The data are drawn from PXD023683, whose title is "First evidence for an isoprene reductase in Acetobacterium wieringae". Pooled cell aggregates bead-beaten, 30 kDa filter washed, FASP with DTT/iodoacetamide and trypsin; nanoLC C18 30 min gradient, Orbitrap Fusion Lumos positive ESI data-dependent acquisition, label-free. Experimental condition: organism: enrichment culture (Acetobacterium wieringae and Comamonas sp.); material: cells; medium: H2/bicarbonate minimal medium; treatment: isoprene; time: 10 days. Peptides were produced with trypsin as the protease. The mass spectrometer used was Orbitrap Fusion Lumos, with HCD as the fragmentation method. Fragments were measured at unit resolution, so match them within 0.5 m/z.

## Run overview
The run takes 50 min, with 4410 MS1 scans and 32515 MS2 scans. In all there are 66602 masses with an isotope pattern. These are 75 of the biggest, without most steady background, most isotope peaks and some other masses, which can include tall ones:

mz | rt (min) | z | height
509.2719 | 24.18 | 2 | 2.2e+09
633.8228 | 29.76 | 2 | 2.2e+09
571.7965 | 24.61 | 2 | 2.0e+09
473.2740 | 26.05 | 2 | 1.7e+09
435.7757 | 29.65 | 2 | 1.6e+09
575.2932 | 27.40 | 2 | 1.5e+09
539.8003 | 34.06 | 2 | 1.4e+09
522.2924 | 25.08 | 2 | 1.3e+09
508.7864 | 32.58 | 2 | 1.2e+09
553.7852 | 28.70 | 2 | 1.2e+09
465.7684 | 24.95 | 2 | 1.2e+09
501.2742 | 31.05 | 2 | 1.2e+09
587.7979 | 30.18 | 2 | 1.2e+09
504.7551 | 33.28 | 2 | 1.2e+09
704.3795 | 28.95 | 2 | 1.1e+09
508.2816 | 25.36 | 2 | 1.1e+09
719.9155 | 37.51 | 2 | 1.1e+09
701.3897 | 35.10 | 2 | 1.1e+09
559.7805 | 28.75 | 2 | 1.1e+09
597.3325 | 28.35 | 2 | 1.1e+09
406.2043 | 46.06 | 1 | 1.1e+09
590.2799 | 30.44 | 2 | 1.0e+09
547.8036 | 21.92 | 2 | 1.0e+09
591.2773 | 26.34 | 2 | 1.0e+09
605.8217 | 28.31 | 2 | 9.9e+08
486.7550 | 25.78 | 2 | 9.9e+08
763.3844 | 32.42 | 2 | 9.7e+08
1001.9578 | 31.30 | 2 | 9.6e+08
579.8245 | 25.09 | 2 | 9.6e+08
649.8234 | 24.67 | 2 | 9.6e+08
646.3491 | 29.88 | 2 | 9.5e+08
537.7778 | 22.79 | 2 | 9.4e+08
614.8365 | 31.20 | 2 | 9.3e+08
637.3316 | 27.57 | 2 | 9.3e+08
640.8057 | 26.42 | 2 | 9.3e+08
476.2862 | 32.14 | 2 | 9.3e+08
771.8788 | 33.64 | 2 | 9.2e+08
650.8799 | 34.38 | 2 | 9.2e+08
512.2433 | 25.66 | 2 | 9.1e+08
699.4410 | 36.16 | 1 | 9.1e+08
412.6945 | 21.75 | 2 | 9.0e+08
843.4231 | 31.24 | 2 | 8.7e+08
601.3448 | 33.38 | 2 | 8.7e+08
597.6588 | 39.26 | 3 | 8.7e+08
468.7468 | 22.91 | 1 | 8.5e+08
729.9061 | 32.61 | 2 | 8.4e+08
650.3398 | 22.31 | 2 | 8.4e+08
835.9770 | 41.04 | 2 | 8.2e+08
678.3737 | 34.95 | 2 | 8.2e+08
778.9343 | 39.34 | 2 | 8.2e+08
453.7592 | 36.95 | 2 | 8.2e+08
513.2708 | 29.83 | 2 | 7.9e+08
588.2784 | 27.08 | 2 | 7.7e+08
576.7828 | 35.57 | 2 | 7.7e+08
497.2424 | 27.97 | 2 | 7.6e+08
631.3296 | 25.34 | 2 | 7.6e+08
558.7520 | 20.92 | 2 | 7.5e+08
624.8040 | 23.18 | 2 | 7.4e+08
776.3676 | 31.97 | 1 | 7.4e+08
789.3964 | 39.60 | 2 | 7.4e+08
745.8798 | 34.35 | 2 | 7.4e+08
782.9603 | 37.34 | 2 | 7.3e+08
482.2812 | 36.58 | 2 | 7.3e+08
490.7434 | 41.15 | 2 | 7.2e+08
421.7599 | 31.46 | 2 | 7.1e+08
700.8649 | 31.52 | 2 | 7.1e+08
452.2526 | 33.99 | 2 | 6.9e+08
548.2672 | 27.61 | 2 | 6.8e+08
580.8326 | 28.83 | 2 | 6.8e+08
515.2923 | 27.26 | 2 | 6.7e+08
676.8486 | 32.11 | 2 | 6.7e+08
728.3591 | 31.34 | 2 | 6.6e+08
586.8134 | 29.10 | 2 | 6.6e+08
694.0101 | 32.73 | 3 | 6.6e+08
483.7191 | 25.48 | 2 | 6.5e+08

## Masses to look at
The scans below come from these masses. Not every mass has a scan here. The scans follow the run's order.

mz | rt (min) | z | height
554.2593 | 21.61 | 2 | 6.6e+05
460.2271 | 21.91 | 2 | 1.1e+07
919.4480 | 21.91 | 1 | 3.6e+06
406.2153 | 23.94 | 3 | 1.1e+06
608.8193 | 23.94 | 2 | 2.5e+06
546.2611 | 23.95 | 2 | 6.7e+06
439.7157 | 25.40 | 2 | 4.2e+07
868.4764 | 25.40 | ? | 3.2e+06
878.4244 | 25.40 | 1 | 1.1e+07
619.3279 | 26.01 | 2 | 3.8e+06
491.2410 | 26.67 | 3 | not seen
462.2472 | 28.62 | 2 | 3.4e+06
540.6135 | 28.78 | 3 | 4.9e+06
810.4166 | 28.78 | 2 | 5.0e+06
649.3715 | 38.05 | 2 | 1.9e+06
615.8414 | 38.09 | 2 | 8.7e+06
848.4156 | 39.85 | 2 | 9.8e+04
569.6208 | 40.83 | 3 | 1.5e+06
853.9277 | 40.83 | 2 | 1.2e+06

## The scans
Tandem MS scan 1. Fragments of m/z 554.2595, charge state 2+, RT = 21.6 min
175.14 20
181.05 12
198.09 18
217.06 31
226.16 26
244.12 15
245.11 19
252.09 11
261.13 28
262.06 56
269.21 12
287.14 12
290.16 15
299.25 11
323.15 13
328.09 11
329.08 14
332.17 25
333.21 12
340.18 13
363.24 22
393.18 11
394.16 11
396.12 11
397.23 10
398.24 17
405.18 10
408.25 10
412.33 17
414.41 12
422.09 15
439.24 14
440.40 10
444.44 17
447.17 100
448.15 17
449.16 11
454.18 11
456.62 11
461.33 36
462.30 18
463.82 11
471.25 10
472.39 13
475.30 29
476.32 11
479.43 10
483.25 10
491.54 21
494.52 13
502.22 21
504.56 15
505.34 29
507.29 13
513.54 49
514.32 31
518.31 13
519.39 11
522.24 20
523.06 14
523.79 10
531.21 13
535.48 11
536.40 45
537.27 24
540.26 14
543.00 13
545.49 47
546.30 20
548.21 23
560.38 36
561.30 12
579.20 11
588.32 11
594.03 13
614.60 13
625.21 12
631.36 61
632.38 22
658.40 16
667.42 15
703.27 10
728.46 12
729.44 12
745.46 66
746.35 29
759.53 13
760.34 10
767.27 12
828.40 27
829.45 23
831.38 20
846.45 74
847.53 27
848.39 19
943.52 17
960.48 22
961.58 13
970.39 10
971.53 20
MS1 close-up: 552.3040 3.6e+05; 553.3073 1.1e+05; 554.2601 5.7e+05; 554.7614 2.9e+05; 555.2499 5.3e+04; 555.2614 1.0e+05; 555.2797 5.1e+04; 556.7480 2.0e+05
Candidate peptides: {"M(+15.99)NTNAIDANK": 0.99}
Explained peaks: {"y4": 447.17, "y8": 846.45, "y7": 745.46, "y6": 631.36, "b2": 262.06, "prec-H2O²⁺": 545.49, "y5": 560.38, "y7 13C": 746.35, "y2": 261.13, "y8-H2O": 828.40, "y8 13C": 847.53, "y3": 332.17, "b5": 548.21, "b3": 363.24, "y6 13C": 632.38, "y9": 960.48, "b2-NH3": 245.11, "y4 13C": 448.15, "b2-H2O or y2-NH3": 244.12, "y9 13C": 961.58, "b5-NH3": 531.21, "y5 13C": 561.30}

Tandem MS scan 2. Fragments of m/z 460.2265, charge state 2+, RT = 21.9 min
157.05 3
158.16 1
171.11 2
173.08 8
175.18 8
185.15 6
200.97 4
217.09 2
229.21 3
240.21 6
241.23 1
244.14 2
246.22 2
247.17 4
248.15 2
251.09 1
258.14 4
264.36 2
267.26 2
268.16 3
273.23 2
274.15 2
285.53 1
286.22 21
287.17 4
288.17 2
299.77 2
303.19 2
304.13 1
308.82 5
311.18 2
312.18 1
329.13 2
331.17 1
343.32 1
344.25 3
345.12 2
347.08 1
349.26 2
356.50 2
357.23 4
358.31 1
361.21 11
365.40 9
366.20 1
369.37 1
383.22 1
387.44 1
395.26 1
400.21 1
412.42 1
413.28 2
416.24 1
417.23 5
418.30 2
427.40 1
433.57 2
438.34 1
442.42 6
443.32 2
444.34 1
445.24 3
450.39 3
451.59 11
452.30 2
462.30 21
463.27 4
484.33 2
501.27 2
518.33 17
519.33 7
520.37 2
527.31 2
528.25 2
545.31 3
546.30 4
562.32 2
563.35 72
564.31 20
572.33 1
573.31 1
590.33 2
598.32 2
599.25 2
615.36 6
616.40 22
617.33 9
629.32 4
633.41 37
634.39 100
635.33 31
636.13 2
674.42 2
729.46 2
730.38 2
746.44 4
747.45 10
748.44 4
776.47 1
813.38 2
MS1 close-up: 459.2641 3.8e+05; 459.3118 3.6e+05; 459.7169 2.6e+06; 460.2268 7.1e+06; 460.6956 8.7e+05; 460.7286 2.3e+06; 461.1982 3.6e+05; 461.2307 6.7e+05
Candidate peptides: {"GDIATTGER": 0.99}
Explained peaks: {"y6": 634.39, "y5": 563.35, "y6 13C": 635.33, "b7": 616.40, "y4": 462.30, "b3": 286.22, "y5 13C": 564.31, "prec-H2O²⁺": 451.59, "y3": 361.21, "y7": 747.45, "y7-H2O²⁺": 365.40, "b2": 173.08, "y1": 175.18, "y4 13C": 463.27, "a3": 258.14, "y7 13C": 748.44, "b4": 357.23, "y5-NH3": 546.30, "y4-NH3": 445.24, "y5-H2O": 545.31, "y3-NH3": 344.25, "b3-H2O": 268.16, "y7-H2O": 729.46}

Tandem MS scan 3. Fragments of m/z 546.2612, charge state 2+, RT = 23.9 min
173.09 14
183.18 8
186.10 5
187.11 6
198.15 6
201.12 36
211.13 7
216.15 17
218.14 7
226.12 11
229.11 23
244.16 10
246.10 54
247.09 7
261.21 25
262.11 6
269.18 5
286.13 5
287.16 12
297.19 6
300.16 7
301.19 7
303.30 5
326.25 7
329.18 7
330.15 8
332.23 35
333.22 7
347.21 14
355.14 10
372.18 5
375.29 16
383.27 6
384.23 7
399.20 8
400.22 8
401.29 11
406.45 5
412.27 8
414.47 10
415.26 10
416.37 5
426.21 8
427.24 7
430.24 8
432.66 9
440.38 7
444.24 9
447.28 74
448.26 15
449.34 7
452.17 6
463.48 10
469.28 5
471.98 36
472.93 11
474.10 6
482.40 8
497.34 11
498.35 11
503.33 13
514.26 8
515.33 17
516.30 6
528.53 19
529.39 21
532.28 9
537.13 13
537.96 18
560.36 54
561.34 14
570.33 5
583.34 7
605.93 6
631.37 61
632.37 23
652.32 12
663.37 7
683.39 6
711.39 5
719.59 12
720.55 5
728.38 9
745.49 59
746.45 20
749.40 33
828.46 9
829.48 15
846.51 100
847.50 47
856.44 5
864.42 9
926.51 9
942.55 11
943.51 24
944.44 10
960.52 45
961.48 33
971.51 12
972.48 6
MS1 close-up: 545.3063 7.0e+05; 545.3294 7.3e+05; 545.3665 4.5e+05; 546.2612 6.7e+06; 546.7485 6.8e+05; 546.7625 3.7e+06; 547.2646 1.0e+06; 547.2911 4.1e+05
Relative to scan 1, this peptide measures about 16.00 Da lighter. The peaks in common include that scan's y2, y3, y4, y5, y6, y7, y8 and y9. Moved by the same mass: scan 1's b2 to 246.10, b3 to 347.21, b5 to 532.28.
Candidate peptides: {"MNTNAIDANK": 0.99}
Explained peaks: {"y8": 846.51, "y4": 447.28, "y6": 631.37, "y7": 745.49, "y5": 560.36, "b2": 246.10, "y8 13C": 847.50, "y9": 960.52, "y3": 332.23, "y9 13C": 961.48, "y2": 261.21, "y9-NH3": 943.51, "b2-NH3": 229.11, "y6 13C": 632.37, "y7 13C": 746.45, "b5-NH3": 515.33, "y8-NH3": 829.48, "y4 13C": 448.26, "y5 13C": 561.34, "b3": 347.21, "y9-H2O": 942.55, "y2-NH3": 244.16, "y9-NH3 13C": 944.44, "b5": 532.28, "y8-H2O": 828.46, "b4-NH3": 444.24, "y7-NH3": 728.38, "b3-NH3": 330.15, "y4-NH3": 430.24, "b5-H2O": 514.26, "a2": 218.14, "b3-H2O": 329.18, "b5-NH3 13C": 516.30}

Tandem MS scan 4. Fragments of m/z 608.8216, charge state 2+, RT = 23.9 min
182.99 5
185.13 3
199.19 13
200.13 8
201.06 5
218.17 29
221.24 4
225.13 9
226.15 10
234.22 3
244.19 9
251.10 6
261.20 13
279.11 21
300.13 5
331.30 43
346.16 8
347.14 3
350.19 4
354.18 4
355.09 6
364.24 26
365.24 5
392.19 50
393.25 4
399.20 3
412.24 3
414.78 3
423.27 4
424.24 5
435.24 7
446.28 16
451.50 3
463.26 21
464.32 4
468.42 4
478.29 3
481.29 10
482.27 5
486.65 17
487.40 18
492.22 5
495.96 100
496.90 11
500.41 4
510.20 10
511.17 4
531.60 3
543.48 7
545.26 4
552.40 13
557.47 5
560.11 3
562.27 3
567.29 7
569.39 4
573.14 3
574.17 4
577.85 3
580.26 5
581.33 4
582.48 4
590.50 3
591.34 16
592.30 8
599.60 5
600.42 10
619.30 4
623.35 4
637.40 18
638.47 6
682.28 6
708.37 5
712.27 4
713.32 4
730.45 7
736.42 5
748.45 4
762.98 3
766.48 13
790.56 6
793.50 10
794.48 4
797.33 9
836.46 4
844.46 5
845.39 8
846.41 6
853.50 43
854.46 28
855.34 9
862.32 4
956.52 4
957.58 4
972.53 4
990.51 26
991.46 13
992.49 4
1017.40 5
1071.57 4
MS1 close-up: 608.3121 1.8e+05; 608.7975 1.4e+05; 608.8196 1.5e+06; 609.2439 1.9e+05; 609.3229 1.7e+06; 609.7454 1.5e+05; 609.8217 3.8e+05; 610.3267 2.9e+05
Candidate peptides: {"LIHSEGVGYNK": 0.99}
Explained peaks: {"y9²⁺": 495.96, "y8": 853.50, "y8 13C": 854.46, "y9": 990.51, "b3": 364.24, "y4-H2O": 463.26, "y6 or b6": 637.40, "y7": 766.48, "y9 13C": 991.46, "y2": 261.20, "y10²⁺ or a5": 552.40, "a2": 199.19, "b8": 793.50, "y4": 481.29, "y2-NH3": 244.19, "y3": 424.24, "b3 13C": 365.24, "b7": 736.42, "y9-H2O": 972.53, "y8-NH3": 836.46, "b9": 956.52, "b8 13C": 794.48, "y7-H2O": 748.45, "a4": 423.27}

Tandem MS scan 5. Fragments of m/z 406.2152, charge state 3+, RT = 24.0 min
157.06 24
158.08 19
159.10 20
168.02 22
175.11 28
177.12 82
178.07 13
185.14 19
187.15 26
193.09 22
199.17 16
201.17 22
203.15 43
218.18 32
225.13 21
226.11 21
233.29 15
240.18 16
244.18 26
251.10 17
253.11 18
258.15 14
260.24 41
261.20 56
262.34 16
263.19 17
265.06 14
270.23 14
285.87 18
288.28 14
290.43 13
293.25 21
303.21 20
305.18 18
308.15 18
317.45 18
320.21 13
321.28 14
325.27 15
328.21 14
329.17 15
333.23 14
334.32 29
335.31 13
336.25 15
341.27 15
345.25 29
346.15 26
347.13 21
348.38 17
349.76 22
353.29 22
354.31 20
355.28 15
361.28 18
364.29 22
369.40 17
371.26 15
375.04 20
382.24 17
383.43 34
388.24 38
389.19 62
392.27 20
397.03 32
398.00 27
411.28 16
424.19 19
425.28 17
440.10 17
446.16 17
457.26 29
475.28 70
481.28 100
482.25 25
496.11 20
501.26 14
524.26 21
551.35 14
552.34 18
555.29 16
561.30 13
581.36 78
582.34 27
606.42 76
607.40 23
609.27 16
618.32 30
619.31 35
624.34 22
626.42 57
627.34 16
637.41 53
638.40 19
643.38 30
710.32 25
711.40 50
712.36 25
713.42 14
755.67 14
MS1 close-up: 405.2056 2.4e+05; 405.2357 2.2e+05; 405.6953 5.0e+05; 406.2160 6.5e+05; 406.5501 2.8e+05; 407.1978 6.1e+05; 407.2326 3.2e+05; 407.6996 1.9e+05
Same neutral mass as scan 4, at another charge and at about the same time. The peaks in common include scan 4's b3, y2, y3 and y4.
Candidate peptides: {"LIHSEGVGYNK": 0.99}
Explained peaks: {"y4": 481.28, "y2": 261.20, "y6 or b6": 637.41, "y4 13C": 482.25, "b3": 364.29, "y3": 424.19}

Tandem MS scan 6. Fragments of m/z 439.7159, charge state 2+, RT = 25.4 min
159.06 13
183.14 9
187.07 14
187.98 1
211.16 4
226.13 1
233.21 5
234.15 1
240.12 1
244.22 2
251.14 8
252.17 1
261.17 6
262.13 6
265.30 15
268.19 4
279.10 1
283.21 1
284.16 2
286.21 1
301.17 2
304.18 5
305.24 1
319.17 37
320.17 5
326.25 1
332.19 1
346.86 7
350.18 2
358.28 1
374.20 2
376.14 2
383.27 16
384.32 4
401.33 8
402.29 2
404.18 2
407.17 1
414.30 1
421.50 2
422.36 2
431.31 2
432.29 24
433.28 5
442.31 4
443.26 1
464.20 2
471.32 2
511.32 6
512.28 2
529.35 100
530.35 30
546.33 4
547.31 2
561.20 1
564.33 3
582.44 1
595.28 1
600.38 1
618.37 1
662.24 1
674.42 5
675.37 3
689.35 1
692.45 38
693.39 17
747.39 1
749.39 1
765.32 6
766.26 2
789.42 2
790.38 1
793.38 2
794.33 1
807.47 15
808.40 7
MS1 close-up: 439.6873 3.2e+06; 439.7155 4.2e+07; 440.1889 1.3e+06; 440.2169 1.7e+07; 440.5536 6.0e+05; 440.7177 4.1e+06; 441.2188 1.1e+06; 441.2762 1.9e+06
Candidate peptides: {"ADYPIGDK": 0.99}
Explained peaks: {"y5": 529.35, "y6": 692.45, "y3": 319.17, "y5 13C": 530.35, "y4": 432.29, "y6 13C": 693.39, "y5²⁺": 265.30, "y7": 807.47, "b2": 187.07, "a2": 159.06, "y7 13C": 808.40, "y6²⁺": 346.86, "y5-H2O": 511.32, "y2": 262.13, "y6-H2O": 674.42, "y4 13C": 433.28, "y7-H2O": 789.42, "b3": 350.18}

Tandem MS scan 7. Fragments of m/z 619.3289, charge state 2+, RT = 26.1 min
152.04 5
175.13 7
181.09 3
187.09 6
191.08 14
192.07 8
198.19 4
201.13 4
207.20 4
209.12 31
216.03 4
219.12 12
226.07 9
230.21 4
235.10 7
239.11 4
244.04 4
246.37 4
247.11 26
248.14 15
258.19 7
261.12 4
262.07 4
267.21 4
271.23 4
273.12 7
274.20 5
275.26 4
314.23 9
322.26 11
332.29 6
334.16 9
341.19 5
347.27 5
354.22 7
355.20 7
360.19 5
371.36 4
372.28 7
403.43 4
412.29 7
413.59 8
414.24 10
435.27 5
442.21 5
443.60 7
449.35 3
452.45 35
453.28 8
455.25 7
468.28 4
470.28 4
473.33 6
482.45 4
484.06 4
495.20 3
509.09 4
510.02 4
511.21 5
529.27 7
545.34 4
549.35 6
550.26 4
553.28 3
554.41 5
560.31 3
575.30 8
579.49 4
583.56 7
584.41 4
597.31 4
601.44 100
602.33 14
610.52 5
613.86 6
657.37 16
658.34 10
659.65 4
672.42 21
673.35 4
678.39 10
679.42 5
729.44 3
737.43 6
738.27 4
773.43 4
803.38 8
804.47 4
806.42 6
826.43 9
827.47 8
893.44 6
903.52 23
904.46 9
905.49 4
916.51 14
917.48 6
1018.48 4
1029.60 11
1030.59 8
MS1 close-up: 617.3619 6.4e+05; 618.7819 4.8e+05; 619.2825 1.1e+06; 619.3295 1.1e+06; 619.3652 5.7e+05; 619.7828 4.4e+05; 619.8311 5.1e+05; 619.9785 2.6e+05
Candidate peptides: {"AHILMPYHQK": 0.95}
Explained peaks: {"b2": 209.12, "y5": 672.42, "y7": 916.51, "b2-H2O": 191.08, "y8": 1029.60, "b3": 322.26, "b7": 826.43, "y4": 575.30, "y8 13C": 1030.59, "y6": 803.38, "y3": 412.29, "y2-NH3": 258.19, "y7 13C": 917.48, "b4": 435.27, "y5 13C": 673.35, "y6 13C": 804.47, "a2": 181.09}

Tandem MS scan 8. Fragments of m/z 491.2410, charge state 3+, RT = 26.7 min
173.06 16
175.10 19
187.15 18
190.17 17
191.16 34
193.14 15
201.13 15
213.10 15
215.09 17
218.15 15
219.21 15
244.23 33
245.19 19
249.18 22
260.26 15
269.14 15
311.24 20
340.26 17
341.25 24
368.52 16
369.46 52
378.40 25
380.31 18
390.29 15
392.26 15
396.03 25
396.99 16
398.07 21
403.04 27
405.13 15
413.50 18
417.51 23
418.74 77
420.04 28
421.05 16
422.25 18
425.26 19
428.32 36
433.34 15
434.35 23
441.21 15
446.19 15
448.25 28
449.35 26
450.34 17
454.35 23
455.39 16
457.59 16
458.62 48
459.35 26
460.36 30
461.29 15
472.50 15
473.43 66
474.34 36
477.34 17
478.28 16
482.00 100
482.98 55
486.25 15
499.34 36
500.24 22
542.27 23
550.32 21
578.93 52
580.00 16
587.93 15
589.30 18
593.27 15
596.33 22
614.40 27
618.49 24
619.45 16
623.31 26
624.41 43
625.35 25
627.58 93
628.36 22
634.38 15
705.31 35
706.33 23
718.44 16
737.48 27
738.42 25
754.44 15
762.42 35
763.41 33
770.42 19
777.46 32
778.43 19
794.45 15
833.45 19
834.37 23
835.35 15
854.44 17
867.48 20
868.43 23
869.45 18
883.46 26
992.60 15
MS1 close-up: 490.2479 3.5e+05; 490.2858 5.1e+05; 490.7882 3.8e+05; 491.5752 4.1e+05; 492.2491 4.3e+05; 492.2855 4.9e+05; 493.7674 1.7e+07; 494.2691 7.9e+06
Candidate peptides: {"FAPGNAHYDAPVGR": 0.99}
Explained peaks: {"y12²⁺": 627.58, "y12³⁺": 418.74, "y11²⁺": 578.93, "y4": 428.32, "y5": 499.34, "a2": 191.16, "y7": 777.46, "y6": 614.40, "y10²⁺": 550.32, "y1": 175.10, "y7 13C": 778.43, "b2-H2O": 201.13}

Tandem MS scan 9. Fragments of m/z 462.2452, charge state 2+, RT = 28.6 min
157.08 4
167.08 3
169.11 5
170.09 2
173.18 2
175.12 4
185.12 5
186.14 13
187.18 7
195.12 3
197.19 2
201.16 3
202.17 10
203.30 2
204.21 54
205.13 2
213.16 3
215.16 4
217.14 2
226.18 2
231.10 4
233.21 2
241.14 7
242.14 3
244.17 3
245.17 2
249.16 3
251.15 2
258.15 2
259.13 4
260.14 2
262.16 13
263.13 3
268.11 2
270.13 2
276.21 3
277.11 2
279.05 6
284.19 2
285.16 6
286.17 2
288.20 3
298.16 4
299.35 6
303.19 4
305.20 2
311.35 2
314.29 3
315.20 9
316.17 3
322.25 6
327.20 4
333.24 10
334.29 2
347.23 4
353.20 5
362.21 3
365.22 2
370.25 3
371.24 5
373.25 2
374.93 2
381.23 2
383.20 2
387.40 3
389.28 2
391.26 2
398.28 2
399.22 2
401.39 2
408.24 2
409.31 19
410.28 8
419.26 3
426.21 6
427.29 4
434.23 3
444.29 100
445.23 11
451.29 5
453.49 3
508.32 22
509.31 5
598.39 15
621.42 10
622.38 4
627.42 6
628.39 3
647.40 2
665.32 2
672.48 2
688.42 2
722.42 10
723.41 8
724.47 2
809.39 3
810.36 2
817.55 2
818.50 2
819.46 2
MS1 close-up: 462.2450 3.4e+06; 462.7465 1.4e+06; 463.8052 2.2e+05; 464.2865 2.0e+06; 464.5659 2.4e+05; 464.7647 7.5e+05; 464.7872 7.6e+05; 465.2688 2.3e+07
Candidate peptides: {"SNTIVFDK": 0.80}
Explained peaks: {"y4": 508.32, "y3": 409.31, "y2": 262.16, "b2": 202.17, "y5": 621.42, "y6": 722.42, "b3-H2O": 285.16, "b2-NH3": 185.12, "y4 13C": 509.31, "b3": 303.19, "y5 13C": 622.38, "y2-H2O": 244.17}

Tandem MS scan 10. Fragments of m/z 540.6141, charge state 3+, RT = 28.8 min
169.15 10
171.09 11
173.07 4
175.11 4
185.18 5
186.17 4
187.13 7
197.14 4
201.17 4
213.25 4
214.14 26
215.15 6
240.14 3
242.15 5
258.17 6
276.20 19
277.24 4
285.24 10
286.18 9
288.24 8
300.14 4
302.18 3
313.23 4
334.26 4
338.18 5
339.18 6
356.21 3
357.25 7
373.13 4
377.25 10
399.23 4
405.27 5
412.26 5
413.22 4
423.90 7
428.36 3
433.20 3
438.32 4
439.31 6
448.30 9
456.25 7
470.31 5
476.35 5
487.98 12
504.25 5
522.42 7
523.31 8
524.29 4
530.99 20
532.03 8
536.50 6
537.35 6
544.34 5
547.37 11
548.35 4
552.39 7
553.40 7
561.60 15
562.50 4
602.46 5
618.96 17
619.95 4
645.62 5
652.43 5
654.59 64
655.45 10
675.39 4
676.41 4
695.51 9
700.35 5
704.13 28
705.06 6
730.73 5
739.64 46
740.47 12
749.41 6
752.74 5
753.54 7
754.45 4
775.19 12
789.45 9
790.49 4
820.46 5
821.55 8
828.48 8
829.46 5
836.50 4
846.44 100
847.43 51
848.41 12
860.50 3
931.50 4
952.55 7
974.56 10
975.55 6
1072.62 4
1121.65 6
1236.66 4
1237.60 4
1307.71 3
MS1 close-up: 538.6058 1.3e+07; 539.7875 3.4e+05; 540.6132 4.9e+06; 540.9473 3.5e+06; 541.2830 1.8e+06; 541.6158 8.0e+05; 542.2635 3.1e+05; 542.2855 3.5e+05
Candidate peptides: {"AAAVADFKPSDVATEK": 0.99}
Explained peaks: {"y8": 846.44, "y12²⁺": 654.59, "y8 13C": 847.43, "y14²⁺": 739.64, "y13²⁺": 704.13, "b3": 214.14, "y2": 276.20, "y11²⁺": 618.96, "y10²⁺": 561.60, "y15²⁺": 775.19, "y9²⁺": 487.98, "y5": 547.37, "a4": 285.24, "y9": 974.56, "y3": 377.25, "y4": 448.30, "y8-H2O": 828.48, "y8²⁺": 423.90, "y7": 749.41, "y10": 1121.65, "y2-H2O": 258.17, "y9 13C": 975.55, "b4": 313.23, "y5 13C": 548.35, "y11": 1236.66, "y11 13C": 1237.60, "y12": 1307.71}

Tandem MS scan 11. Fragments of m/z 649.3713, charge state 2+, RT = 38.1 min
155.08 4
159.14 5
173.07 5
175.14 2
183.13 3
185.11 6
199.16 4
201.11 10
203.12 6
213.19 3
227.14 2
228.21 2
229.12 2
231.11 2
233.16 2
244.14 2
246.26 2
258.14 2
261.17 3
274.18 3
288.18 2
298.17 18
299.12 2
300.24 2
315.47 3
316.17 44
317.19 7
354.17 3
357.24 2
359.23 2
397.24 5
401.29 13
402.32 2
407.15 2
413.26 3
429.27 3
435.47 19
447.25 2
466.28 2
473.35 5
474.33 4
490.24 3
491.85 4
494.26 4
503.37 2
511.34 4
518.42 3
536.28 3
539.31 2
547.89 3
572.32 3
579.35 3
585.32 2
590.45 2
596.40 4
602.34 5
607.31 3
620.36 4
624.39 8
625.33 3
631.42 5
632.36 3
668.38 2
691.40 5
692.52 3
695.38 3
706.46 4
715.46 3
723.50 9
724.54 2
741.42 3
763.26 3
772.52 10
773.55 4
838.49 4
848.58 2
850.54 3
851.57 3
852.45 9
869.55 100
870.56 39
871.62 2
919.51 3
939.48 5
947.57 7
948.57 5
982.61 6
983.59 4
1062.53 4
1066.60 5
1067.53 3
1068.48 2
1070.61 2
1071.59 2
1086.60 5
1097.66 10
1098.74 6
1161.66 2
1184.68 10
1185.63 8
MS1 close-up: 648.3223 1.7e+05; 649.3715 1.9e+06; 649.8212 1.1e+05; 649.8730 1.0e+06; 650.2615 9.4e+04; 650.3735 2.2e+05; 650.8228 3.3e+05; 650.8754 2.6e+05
Candidate peptides: {"ISDLPGLENLVK": 0.99}
Explained peaks: {"y8": 869.55, "b3": 316.17, "y8 13C": 870.56, "y8²⁺": 435.47, "b3-H2O": 298.17, "a4": 401.29, "y11": 1184.68, "b2": 201.11, "y10": 1097.66, "y7": 772.52, "y8-NH3": 852.45, "y11 13C": 1185.63, "y10 13C": 1098.74, "y9": 982.61, "y4": 473.35, "a2": 173.07, "b9": 939.48, "y5": 602.34, "y7 13C": 773.55, "y9 13C": 983.59, "y6": 715.46, "y8-H2O": 851.57, "b4": 429.27, "b2-H2O": 183.13, "y5-NH3": 585.32, "a3": 288.18, "y2": 246.26, "y3": 359.23, "y2-H2O": 228.21}

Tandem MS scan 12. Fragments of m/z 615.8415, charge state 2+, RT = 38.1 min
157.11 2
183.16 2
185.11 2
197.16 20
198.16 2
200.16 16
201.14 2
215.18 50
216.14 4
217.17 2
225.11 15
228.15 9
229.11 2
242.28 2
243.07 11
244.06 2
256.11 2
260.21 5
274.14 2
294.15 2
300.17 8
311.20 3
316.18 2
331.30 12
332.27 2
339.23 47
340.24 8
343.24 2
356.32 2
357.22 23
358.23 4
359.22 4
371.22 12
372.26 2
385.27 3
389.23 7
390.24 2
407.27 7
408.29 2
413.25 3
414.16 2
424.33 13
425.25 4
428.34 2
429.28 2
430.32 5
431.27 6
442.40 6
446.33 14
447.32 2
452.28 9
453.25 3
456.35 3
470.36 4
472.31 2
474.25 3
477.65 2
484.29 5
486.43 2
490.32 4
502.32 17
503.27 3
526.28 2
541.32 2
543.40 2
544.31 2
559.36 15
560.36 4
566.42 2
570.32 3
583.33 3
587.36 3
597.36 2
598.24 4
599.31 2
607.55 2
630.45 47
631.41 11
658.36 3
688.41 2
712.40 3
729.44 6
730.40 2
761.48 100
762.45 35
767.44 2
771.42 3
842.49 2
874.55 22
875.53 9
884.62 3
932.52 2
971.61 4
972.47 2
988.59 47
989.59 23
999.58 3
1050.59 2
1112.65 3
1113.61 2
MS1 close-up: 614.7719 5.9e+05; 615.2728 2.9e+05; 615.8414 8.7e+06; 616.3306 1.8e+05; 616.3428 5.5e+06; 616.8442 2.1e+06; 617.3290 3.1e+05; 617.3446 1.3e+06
Candidate peptides: {"EINIMAIDAIK": 0.99}
Explained peaks: {"y7": 761.48, "a2": 215.18, "y6": 630.45, "y9": 988.59, "b3-H2O": 339.23, "y7 13C": 762.45, "b3": 357.22, "y9 13C": 989.59, "y8": 874.55, "y5": 559.36, "b2-H2O": 225.11, "y4": 446.33, "y3": 331.30, "b2": 243.07, "y6 13C": 631.41, "b4-H2O": 452.28, "y8 13C": 875.53, "a4": 442.40, "y2": 260.21, "b4": 470.36, "y5 13C": 560.36, "b3 13C": 358.23, "b5-H2O": 583.33, "y4 13C": 447.32, "y4-H2O": 428.34}

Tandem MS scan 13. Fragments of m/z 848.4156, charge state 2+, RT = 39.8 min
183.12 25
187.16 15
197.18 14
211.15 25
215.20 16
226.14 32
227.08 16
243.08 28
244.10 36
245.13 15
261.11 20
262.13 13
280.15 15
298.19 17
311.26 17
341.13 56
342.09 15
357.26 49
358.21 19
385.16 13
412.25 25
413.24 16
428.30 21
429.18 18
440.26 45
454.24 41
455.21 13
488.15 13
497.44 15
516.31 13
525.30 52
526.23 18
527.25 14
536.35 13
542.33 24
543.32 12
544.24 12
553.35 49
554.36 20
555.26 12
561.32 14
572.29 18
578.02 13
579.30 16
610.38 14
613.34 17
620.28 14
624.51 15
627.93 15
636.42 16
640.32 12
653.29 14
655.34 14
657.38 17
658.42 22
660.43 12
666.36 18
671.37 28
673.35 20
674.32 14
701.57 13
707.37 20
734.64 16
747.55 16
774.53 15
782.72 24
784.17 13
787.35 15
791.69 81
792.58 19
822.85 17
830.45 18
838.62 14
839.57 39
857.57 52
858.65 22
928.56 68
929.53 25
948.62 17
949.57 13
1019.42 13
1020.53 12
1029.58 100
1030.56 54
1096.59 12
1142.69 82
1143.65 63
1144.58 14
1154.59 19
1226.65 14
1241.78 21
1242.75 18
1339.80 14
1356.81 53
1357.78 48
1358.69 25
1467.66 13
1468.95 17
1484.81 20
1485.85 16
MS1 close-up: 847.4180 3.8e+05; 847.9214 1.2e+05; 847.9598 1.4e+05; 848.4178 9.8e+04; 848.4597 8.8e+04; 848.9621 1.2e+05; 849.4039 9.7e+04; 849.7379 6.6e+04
Candidate peptides: none found

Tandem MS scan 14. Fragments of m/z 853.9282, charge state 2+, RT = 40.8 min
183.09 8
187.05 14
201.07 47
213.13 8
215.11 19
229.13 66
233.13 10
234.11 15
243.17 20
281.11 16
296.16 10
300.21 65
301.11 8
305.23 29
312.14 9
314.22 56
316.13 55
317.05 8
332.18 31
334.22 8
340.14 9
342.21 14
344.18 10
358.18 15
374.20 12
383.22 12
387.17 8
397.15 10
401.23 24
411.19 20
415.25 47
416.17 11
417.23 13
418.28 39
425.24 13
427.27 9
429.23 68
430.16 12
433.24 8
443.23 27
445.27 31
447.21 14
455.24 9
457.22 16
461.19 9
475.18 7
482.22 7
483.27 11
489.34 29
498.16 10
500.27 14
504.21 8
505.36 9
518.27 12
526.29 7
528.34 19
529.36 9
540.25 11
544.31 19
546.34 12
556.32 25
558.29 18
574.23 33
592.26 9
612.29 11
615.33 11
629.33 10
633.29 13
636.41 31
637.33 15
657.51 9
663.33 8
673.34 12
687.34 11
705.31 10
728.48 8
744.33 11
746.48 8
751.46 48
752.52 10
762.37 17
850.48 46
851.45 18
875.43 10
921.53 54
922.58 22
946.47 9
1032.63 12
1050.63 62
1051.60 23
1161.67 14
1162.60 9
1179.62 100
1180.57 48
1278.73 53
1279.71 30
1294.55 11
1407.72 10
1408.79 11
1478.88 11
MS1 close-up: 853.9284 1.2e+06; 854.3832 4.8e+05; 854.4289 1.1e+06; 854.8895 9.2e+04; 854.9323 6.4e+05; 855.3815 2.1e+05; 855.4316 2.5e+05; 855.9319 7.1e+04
Candidate peptides: {"IDAEVEEAVDFALASK": 0.99}
Explained peaks: {"y11": 1179.62, "b4": 429.23, "b2": 229.13, "b3": 300.21, "y10": 1050.63, "y9": 921.53, "y12": 1278.73, "y7": 751.46, "y11 13C": 1180.57, "a2": 201.07, "y8": 850.48, "y4": 418.28, "y6": 636.41, "y12 13C": 1279.71, "y3": 305.23, "y5": 489.34, "a4 or y4-NH3": 401.23, "y10 13C": 1051.60, "y9 13C": 922.58, "b4-H2O": 411.19, "b5": 528.34, "y8 13C": 851.45, "y6 13C": 637.33, "y2": 234.11, "a5": 500.27, "b4 13C": 430.16, "y13 13C": 1408.79, "y14": 1478.88, "a6": 629.33, "y13": 1407.72, "y7 13C": 752.52, "b5 13C": 529.36}

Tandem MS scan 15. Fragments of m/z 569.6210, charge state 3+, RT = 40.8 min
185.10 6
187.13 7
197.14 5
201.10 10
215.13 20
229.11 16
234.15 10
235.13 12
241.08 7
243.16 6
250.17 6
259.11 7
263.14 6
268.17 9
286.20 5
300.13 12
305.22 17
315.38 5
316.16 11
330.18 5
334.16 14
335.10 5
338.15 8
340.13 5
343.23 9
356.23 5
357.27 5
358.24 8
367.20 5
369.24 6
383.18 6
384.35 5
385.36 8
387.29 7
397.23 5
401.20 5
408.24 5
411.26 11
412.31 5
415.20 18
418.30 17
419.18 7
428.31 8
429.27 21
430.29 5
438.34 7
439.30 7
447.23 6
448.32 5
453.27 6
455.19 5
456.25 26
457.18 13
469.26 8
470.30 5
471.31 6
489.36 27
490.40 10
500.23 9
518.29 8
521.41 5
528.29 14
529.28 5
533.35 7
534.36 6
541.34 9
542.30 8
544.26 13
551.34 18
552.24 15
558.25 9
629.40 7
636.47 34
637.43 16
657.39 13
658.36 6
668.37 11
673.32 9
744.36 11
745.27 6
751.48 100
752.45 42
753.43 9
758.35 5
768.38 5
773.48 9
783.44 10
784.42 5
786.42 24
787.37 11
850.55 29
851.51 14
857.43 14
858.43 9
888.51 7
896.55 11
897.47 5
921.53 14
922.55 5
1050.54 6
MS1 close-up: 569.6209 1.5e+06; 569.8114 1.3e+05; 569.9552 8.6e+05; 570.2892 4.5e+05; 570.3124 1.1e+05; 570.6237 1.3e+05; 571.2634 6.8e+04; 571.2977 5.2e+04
The same neutral mass as scan 14, at another charge and at about the same time. The peaks in common include that scan's y3, y4, y5, y6, y7, y8, y9 and y10.
Candidate peptides: {"IDAEVEEAVDFALASK": 0.99}
Explained peaks: {"y7": 751.48, "y7 13C": 752.45, "y6": 636.47, "y8": 850.55, "y5": 489.36, "b7": 786.42, "b4": 429.27, "y3": 305.22, "y4": 418.30, "b2": 229.11, "y6 13C": 637.43, "b5": 528.29, "b8": 857.43, "y9": 921.53, "y8 13C": 851.51, "b6": 657.39, "b3": 300.13, "b7 13C": 787.37, "b4-H2O": 411.26, "y2": 234.15, "y5 13C": 490.40, "b8 13C": 858.43, "b6 13C": 658.36, "y5-H2O": 471.31, "y10": 1050.54, "y9 13C": 922.55, "b5 13C": 529.28, "b7-H2O": 768.38, "b4 13C": 430.29}

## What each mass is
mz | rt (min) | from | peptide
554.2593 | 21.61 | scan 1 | M(+15.99)NTNAIDANK
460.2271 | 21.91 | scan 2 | GDIATTGER
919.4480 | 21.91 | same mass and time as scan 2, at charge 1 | GDIATTGER
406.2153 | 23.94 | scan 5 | LIHSEGVGYNK
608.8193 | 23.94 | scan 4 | LIHSEGVGYNK
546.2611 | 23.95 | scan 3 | MNTNAIDANK
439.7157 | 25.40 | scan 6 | ADYPIGDK
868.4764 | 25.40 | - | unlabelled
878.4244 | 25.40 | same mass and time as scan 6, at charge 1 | ADYPIGDK
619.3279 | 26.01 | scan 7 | AHILMPYHQK
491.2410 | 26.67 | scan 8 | FAPGNAHYDAPVGR
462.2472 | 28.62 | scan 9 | SNTIVFDK (uncertain)
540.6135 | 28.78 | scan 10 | AAAVADFKPSDVATEK
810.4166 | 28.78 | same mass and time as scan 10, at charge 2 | AAAVADFKPSDVATEK
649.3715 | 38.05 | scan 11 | ISDLPGLENLVK
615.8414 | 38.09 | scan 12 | EINIMAIDAIK
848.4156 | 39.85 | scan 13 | unlabelled
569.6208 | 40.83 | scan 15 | IDAEVEEAVDFALASK
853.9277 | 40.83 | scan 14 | IDAEVEEAVDFALASK